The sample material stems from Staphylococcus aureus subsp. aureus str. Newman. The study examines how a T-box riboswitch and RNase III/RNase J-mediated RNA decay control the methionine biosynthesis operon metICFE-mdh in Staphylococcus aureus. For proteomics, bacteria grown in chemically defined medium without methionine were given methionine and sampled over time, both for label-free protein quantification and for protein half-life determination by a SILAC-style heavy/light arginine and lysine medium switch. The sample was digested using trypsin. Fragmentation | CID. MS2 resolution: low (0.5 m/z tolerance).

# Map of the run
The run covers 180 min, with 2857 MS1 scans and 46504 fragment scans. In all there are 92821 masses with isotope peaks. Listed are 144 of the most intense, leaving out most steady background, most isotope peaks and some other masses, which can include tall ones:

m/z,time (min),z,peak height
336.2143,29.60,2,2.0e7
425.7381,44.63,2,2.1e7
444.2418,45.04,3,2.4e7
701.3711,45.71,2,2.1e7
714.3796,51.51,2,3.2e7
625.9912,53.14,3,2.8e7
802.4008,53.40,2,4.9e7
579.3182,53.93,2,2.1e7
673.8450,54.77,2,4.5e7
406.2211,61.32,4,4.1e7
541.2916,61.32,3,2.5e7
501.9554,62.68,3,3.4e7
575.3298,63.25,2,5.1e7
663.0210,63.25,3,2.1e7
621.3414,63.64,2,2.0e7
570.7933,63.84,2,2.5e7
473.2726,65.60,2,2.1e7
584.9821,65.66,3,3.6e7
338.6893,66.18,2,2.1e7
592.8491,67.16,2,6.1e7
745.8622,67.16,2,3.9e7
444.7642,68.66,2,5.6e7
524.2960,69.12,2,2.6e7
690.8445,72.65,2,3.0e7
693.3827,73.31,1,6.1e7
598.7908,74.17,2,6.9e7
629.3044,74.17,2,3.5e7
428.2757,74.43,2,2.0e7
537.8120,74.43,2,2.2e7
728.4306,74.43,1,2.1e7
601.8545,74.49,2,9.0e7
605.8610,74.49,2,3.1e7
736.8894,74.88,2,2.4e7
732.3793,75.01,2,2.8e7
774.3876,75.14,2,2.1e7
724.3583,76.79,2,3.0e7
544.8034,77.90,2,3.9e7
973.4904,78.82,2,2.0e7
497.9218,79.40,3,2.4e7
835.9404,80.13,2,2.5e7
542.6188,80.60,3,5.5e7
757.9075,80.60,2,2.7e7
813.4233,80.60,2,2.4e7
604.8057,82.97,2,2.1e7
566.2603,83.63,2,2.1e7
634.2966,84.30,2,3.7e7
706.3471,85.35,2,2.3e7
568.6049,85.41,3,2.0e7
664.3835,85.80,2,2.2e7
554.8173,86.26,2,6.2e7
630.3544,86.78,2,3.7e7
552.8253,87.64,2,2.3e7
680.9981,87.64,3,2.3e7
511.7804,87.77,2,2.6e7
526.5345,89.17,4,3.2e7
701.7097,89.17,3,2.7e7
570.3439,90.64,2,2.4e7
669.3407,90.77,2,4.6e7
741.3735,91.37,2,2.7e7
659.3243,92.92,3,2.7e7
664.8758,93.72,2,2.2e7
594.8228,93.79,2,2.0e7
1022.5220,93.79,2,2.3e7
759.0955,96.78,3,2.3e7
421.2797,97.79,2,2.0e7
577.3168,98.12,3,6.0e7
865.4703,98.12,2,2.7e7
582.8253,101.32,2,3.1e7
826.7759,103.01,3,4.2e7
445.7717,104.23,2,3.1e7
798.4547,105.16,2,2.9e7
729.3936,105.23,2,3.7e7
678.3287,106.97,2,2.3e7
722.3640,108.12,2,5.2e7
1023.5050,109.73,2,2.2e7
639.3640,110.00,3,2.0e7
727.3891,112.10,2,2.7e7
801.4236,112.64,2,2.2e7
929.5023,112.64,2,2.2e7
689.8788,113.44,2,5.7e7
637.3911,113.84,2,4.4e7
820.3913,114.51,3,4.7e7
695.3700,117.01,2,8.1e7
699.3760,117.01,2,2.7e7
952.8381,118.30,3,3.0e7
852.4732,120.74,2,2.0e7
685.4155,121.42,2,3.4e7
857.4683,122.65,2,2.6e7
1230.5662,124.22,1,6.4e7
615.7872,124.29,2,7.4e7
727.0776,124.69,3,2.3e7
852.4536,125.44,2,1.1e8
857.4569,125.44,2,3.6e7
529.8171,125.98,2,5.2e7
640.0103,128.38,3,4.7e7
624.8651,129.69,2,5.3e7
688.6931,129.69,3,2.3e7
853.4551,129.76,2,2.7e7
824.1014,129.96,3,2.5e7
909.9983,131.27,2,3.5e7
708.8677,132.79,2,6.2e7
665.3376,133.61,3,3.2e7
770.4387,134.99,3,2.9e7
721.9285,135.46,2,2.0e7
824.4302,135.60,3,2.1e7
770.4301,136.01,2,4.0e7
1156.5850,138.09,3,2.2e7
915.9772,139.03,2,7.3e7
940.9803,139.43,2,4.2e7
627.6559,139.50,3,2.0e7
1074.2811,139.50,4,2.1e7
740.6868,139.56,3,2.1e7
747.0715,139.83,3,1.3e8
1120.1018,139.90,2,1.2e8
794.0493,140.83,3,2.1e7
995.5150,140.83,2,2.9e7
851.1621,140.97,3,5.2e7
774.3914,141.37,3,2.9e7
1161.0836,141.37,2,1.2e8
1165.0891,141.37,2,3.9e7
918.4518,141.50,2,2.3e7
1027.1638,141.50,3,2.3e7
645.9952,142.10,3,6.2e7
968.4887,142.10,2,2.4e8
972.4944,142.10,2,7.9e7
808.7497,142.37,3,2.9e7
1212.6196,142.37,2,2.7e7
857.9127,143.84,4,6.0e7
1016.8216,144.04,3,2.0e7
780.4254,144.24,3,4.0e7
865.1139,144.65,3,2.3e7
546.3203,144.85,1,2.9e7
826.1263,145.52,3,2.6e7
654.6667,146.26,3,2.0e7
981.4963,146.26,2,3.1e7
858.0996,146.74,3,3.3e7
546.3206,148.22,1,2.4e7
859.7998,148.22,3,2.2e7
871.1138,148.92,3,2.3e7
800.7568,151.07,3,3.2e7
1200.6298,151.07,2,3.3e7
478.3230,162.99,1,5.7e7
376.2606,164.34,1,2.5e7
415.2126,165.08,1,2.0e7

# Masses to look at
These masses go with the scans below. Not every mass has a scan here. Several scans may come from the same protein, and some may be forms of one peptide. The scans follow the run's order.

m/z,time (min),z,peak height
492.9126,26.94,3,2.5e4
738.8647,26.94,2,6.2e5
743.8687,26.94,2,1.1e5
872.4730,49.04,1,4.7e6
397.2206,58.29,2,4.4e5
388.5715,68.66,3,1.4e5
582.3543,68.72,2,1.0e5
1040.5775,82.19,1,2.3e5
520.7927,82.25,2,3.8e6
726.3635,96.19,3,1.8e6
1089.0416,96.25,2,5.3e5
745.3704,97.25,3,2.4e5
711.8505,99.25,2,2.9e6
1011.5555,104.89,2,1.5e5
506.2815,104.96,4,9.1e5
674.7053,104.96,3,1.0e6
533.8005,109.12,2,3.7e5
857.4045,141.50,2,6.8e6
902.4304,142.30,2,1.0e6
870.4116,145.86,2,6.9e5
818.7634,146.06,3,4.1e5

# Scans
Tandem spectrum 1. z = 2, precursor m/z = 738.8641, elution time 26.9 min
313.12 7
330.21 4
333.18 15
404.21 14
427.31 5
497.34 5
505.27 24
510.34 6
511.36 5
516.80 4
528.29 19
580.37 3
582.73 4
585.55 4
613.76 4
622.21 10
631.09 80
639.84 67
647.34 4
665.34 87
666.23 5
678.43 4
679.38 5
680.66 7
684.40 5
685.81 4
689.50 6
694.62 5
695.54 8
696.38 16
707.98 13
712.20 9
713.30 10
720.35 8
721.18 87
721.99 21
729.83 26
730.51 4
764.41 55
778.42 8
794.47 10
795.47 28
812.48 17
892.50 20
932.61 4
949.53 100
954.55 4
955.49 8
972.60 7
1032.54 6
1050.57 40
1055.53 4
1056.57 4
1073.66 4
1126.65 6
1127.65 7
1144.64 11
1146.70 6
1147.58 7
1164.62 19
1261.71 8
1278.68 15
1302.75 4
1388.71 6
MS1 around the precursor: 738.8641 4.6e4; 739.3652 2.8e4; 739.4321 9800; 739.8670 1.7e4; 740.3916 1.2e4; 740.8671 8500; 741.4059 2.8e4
Ions assigned:
y3	333.18
y4	404.21
y5	505.27
y6	665.34
y7	764.41
y8	892.50
y9	949.53
y10	1050.57
y11	1164.62
y11 2+	582.73
y12	1278.68
y12 2+	639.84
y13 2+	689.50
b3	313.12
b4	427.31
b5	528.29
b7	713.30
b8	812.48
b9	972.60
b10	1073.66
b11	1144.64
b13	1302.75
y6-H2O	647.34
y10-H2O	1032.54
y11-H2O	1146.70
y11-NH3	1147.58
y12-H2O 2+	631.09
b5-H2O	510.34
b7-NH3	696.38
b8-H2O	794.47
b8-NH3	795.47
b9-H2O	954.55
b9-NH3	955.49
b10-H2O	1055.53
b11-H2O	1126.65
b11-NH3	1127.65
parent-H2O 2+	729.83
y6 isotope	666.23
Sequence: VVNNTGQVC[+57.0215]TAGTR [very strong, 99%]

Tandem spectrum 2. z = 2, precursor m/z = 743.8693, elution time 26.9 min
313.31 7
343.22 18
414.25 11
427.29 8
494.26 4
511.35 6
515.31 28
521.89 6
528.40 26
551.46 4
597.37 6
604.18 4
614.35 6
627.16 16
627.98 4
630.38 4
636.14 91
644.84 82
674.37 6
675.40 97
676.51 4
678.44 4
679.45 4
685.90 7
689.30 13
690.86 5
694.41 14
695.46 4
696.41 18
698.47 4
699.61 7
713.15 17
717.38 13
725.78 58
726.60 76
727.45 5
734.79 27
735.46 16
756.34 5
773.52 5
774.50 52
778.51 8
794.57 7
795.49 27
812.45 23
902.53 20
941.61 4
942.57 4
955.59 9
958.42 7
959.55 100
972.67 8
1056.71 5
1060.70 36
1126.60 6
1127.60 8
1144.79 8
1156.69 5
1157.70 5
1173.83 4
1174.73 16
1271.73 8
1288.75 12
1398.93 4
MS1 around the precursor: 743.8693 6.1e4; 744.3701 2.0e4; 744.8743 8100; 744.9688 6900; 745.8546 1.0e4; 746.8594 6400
Compared with scan 1, the neutral mass is about 10.01 Da heavier. Recurring here: that scan's b3, b4, b5, b8, b9 and b11. Shifted by that mass: scan 1's y3 to 343.22, y4 to 414.25, y5 to 515.31, y6 to 675.40, y7 to 774.50.
Ions assigned:
y3	343.22
y4	414.25
y5	515.31
y6	675.40
y7	774.50
y8	902.53
y9	959.55
y10	1060.70
y11	1174.73
y12	1288.75
y12 2+	644.84
y13 2+	694.41
b3	313.31
b4	427.29
b5	528.40
b8	812.45
b9	972.67
b11	1144.79
y7-H2O	756.34
y9-H2O	941.61
y9-NH3	942.57
y11-H2O	1156.69
y11-NH3	1157.70
y12-NH3	1271.73
y12-H2O 2+	636.14
b5-NH3	511.35
b7-NH3	696.41
b8-H2O	794.57
b8-NH3	795.49
b9-NH3	955.59
b10-NH3	1056.71
b11-H2O	1126.60
b11-NH3	1127.60
parent-H2O 2+	734.79
y6 isotope	676.51
Sequence: VVNNTGQVC[+57.0215]TAGTR[+10.0083] [very strong, 99%]

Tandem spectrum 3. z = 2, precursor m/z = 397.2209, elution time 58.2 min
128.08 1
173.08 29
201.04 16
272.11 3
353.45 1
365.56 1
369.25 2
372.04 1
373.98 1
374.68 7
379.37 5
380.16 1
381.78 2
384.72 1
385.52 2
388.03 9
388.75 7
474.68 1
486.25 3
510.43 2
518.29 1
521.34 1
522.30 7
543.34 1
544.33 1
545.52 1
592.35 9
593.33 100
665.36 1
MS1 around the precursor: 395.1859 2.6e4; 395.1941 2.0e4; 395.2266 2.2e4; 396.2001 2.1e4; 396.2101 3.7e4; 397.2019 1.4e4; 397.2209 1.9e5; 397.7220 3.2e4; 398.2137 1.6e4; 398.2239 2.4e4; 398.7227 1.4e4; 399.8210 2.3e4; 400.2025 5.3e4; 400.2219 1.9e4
Ions assigned:
y4	522.30
y5	593.33
b2	201.04
b3	272.11
a2	173.08
parent-H2O 2+	388.03
Sequence: SIAGYFK[+8.0142] [strong, 90%]

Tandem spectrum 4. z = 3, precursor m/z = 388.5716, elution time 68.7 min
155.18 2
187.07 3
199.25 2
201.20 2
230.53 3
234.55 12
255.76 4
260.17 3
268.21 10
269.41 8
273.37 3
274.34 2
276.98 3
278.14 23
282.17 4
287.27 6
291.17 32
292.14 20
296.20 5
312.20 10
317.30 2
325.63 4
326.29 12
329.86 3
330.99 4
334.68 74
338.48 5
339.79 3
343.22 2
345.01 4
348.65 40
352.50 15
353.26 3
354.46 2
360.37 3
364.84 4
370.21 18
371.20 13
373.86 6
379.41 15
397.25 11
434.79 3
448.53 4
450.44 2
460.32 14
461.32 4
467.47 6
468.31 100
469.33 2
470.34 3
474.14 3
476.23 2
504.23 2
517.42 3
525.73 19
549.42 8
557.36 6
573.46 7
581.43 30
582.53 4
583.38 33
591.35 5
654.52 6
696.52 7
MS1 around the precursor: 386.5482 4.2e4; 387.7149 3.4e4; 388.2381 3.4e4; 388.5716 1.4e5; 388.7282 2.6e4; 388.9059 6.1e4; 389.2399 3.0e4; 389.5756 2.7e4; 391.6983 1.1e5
Ions assigned:
y1	155.18
y2	268.21
y3	397.25
y4	468.31
y5	581.43
y5 2+	291.17
y9 2+	525.73
b5	583.38
b6	696.52
b6 2+	348.65
y4 isotope	469.33
y5 isotope	582.53
Sequence: IK[+8.0142]DAFLAELK[+8.0142] [very strong, 99%]

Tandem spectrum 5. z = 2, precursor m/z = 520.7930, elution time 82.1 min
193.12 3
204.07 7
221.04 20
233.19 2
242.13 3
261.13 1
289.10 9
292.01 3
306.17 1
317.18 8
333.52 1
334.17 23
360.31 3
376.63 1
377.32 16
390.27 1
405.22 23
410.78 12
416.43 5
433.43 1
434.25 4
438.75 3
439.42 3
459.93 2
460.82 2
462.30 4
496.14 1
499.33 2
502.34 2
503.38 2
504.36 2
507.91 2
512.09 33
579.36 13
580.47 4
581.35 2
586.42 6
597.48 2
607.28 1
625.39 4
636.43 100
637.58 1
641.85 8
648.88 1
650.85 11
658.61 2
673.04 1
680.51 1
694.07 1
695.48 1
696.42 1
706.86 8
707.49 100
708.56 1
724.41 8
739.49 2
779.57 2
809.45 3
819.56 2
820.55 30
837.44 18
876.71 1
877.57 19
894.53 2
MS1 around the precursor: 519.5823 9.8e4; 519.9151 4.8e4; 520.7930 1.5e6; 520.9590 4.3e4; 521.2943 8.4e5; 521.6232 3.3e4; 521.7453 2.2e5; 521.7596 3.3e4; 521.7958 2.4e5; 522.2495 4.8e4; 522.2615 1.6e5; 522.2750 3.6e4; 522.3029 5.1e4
Ions assigned:
y4	416.43
y5	579.36
y6	636.43
y7	707.49
y8	820.55
y8 2+	410.78
y9	877.57
y9 2+	439.42
b2	221.04
b3	334.17
b4	405.22
b5	462.30
b6	625.39
b7	724.41
b8	837.44
b9	894.53
a2	193.12
a4	377.32
a5	434.25
a8	809.45
parent-H2O 2+	512.09
y5 isotope	580.47
y6 isotope	637.58
y7 isotope	708.56
Sequence: YGLAGYVIGK [very strong, 99%]

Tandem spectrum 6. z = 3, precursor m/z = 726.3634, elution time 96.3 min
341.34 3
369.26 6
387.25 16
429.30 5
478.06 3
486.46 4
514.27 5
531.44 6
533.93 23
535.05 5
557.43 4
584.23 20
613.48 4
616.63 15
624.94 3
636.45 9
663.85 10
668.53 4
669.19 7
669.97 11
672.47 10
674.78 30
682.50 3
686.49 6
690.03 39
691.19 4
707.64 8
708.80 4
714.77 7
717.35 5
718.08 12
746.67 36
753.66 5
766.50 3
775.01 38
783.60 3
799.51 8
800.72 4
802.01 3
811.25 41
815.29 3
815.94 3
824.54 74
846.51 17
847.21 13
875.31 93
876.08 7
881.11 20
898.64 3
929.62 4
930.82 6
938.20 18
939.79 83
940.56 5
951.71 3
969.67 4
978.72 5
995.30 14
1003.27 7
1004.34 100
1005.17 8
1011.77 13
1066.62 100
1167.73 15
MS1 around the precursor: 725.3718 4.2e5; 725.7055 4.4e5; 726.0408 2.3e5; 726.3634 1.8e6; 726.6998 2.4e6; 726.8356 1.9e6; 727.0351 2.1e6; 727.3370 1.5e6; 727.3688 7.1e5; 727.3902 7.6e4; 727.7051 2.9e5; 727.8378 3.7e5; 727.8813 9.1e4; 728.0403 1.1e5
Ions assigned:
y6	672.47
y10	1011.77
y12 2+	616.63
y13 2+	690.03
y14 2+	746.67
y15 2+	811.25
y16 2+	846.51
y17 2+	875.31
y18 2+	939.79
y19 2+	1004.34
y19 3+	669.97
b7	686.49
b8	799.51
b11 2+	584.23
b15 2+	753.66
b19 2+	951.71
Sequence: GIEEGAELFYGGPGKPEGLEK [very strong, 99%]

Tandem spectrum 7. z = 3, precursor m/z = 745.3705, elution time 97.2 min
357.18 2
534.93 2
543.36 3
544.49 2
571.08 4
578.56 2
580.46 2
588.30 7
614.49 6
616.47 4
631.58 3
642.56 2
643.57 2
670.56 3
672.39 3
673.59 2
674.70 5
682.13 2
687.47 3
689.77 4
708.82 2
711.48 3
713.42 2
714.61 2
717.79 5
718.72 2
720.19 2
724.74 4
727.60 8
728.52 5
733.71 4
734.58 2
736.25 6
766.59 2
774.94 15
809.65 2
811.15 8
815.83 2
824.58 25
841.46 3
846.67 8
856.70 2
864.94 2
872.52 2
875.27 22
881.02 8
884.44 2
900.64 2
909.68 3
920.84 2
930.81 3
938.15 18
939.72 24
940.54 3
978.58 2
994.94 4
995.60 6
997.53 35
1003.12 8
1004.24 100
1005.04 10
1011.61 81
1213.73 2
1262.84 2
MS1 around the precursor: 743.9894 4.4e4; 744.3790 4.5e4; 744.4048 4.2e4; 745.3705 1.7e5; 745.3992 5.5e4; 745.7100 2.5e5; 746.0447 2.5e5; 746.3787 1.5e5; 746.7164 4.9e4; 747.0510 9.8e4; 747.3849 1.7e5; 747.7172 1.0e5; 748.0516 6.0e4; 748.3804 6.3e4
Relative to scan 6, the neutral mass is about 57.02 Da heavier. The peaks in common include that scan's y6, y10, y12 2+, y15 2+, y16 2+, y17 2+, y18 2+ and y19 2+.
Ions assigned:
y6	672.39
y10	1011.61
y12 2+	616.47
y15 2+	811.15
y16 2+	846.67
y17 2+	875.27
y18 2+	939.72
y19 2+	1004.24
b5	543.36
b6	614.49
Sequence: [+57.0215]-GIEEGAELFYGGPGKPEGLEK [moderate, 70%]

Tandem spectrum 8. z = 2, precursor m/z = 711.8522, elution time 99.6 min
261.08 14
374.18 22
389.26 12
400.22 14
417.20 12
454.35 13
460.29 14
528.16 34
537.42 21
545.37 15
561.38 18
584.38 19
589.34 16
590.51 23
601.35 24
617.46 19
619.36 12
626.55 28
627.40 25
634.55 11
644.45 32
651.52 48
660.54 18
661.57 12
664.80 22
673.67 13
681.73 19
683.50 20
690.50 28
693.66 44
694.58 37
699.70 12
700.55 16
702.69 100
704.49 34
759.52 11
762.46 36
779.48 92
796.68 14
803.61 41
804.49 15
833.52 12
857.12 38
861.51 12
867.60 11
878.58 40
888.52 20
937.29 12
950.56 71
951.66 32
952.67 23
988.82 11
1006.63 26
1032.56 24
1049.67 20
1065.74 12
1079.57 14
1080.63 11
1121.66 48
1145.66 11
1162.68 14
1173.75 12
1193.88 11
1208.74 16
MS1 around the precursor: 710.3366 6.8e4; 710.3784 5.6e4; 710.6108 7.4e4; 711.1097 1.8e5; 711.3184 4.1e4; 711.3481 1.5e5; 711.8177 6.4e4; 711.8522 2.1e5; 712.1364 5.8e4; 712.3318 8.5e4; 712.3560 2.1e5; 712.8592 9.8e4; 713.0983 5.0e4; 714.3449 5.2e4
Ions assigned:
y4	537.42
y5	651.52
y6	779.48
y7	878.58
y8	1006.63
y9	1121.66
y9 2+	561.38
b3	417.20
b4	545.37
b5	644.45
b8	1049.67
b9	1162.68
y6-NH3	762.46
y7-NH3	861.51
b3-NH3	400.22
b8-NH3	1032.56
b9-NH3	1145.66
a3	389.26
parent-H2O 2+	702.69
Sequence: [+26.0157]-QFDQVQNYINK [moderate, 80%]

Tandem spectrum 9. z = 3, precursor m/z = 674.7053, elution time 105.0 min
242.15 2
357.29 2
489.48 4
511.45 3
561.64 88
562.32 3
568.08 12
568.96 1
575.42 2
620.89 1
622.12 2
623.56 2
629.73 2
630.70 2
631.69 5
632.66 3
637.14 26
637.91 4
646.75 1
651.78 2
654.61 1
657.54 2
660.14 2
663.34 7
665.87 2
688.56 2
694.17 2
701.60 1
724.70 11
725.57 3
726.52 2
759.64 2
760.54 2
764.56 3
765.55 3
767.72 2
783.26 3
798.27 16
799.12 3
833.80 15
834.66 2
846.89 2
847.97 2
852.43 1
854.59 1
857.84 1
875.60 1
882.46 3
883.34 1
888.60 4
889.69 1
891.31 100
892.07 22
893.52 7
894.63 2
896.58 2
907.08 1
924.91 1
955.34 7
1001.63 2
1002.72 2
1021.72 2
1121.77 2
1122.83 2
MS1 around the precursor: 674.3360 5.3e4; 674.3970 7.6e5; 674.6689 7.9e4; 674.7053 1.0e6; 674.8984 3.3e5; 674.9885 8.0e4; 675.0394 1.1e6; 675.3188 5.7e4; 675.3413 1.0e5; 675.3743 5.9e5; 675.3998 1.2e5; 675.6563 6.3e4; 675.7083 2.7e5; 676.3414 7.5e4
Ions assigned:
y4	489.48
y6	764.56
y7	893.52
y8 2+	511.45
y9 2+	568.08
y12 2+	724.70
y13 2+	798.27
y14 2+	833.80
y15 2+	891.31
y16 2+	955.34
y16 3+	637.14
b7	759.64
b8	888.60
b9	1001.63
b13 2+	767.72
b8 isotope	889.69
y7 isotope	894.63
b9 isotope	1002.72
Sequence: IKDAFLAELKEQFSQVR [very strong, 99%]

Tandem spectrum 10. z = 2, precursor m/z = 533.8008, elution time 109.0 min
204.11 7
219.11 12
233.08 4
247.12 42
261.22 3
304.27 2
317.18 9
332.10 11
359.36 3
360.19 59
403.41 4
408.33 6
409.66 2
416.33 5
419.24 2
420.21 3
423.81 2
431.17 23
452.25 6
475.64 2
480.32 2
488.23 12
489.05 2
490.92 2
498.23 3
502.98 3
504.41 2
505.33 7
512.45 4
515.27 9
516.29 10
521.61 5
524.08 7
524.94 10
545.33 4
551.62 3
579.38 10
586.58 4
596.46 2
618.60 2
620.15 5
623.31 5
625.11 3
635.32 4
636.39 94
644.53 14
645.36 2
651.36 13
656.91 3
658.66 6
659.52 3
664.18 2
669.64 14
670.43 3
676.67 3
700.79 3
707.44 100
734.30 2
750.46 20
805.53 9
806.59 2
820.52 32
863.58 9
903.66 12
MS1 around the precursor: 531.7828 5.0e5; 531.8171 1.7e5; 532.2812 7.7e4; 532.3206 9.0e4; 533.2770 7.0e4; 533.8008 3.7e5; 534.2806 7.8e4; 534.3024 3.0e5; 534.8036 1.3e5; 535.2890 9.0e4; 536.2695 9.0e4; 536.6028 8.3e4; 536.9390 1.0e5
Ions assigned: none
Sequence: unknown

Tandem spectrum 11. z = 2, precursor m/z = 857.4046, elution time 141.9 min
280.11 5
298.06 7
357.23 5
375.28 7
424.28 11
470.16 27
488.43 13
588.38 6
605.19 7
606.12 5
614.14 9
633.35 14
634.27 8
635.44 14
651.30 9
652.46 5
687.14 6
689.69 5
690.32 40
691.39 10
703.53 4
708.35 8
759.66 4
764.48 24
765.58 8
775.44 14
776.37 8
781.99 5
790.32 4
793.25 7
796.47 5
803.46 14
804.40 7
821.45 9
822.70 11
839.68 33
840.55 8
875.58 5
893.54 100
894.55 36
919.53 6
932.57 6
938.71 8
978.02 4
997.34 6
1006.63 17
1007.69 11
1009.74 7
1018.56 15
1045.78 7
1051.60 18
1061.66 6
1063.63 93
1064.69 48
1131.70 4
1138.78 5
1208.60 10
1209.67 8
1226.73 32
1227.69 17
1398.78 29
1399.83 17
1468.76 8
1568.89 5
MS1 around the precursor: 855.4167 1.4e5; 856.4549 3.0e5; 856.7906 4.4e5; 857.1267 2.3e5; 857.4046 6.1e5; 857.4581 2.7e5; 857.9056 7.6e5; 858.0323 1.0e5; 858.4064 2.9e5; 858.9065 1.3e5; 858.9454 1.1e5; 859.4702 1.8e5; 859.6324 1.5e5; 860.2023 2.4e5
Ions assigned:
y3	375.28
y4	488.43
y5	635.44
y6	764.48
y7	893.54
y8	1006.63
y9	1063.63
y10	1226.73
y10 2+	614.14
y12	1398.78
b5	651.30
b6	708.35
b7	821.45
b12	1468.76
y3-H2O	357.23
y7-H2O	875.58
y9-H2O	1045.78
b2-H2O	298.06
b4-H2O	470.16
b5-H2O	633.35
b6-H2O	690.32
b7-H2O	803.46
b8-H2O	932.57
b10-H2O	1208.60
b6-H2O isotope	691.39
y6 isotope	765.58
b7-H2O isotope	804.40
y7 isotope	894.55
y8 isotope	1007.69
y9 isotope	1064.69
y10 isotope	1227.69
y12 isotope	1399.83
Sequence: EWGDYGIEEFLEVK [very strong, 99%]

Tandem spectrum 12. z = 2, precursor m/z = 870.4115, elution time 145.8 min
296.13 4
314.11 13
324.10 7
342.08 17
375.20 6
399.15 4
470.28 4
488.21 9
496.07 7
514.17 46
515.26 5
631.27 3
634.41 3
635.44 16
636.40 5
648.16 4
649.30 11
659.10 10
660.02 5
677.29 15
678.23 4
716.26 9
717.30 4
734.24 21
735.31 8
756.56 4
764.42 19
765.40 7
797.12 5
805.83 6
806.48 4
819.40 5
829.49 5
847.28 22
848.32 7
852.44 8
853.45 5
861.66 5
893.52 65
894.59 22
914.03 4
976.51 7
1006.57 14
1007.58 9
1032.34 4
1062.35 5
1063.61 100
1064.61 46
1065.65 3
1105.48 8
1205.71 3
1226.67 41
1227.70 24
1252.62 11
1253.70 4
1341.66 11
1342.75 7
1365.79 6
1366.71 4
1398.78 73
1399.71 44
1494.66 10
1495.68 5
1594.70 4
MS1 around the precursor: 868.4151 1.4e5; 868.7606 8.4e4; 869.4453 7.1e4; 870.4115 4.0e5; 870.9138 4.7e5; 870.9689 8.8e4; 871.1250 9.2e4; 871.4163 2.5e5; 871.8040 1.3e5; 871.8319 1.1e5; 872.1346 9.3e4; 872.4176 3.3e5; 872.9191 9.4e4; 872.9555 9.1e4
Compared with scan 11, the neutral mass is about 26.01 Da heavier. Recurring here: scan 11's y4, y5, y6, y7, y8, y9, y10 and y12. Moved by the same mass: scan 11's b5 to 677.29, b6 to 734.24, b7 to 847.28, b12 to 1494.66.
Ions assigned:
y3	375.20
y4	488.21
y5	635.44
y6	764.42
y7	893.52
y8	1006.57
y9	1063.61
y10	1226.67
y11	1341.66
y12	1398.78
b2	342.08
b3	399.15
b4	514.17
b5	677.29
b6	734.24
b7	847.28
b8	976.51
b9	1105.48
b10	1252.62
b12	1494.66
y4-H2O	470.28
b2-H2O	324.10
b4-H2O	496.07
b6-H2O	716.26
b7-H2O	829.49
a2	314.11
a5	649.30
a7	819.40
parent-H2O 2+	861.66
b4 isotope	515.26
y5 isotope	636.40
b5 isotope	678.23
b6 isotope	735.31
y6 isotope	765.40
b7 isotope	848.32
y7 isotope	894.59
y8 isotope	1007.58
y9 isotope	1064.61
y10 isotope	1227.70
b10 isotope	1253.70
y11 isotope	1342.75
y12 isotope	1399.71
b12 isotope	1495.68
Sequence: [+26.0157]-EWGDYGIEEFLEVK [moderate, 75%]

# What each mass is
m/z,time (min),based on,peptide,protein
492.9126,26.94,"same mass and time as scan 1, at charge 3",VVNNTGQVC[+57.0215]TAGTR,SAV2122
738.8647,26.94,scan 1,VVNNTGQVC[+57.0215]TAGTR,SAV2122
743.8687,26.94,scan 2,VVNNTGQVC[+57.0215]TAGTR[+10.0083],SAV2122
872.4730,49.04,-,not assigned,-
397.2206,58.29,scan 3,SIAGYFK[+8.0142],SAV2122
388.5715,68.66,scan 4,IK[+8.0142]DAFLAELK[+8.0142],SAV2122
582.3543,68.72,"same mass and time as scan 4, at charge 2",IK[+8.0142]DAFLAELK[+8.0142],SAV2122
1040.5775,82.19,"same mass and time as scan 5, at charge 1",YGLAGYVIGK,SAV2122
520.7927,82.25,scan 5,YGLAGYVIGK,SAV2122
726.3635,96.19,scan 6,GIEEGAELFYGGPGKPEGLEK,SAV2122
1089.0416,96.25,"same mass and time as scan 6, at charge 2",GIEEGAELFYGGPGKPEGLEK,SAV2122
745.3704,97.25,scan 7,[+57.0215]-GIEEGAELFYGGPGKPEGLEK (uncertain),"SAV2122, if the peptide is right"
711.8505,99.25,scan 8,[+26.0157]-QFDQVQNYINK (uncertain),"SAV2122, if the peptide is right"
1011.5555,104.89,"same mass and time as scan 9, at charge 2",IKDAFLAELKEQFSQVR,SAV2122
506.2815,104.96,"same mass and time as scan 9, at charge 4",IKDAFLAELKEQFSQVR,SAV2122
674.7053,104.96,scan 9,IKDAFLAELKEQFSQVR,SAV2122
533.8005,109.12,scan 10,not assigned,-
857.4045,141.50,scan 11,EWGDYGIEEFLEVK,SAV2122
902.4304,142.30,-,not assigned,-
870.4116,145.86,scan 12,[+26.0157]-EWGDYGIEEFLEVK (uncertain),"SAV2122, if the peptide is right"
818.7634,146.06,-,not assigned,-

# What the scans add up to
- Scans 1, 2, 3, 4, 5, 6, 9 and 11: 7 peptides of Putative aldehyde dehydrogenase (SAV2122, Q99SD6). These scans cover residues 271-284, 291-307, 337-357, 405-414 and 455-475 of its 475 residues. Scans 7, 8 and 12 may belong here too.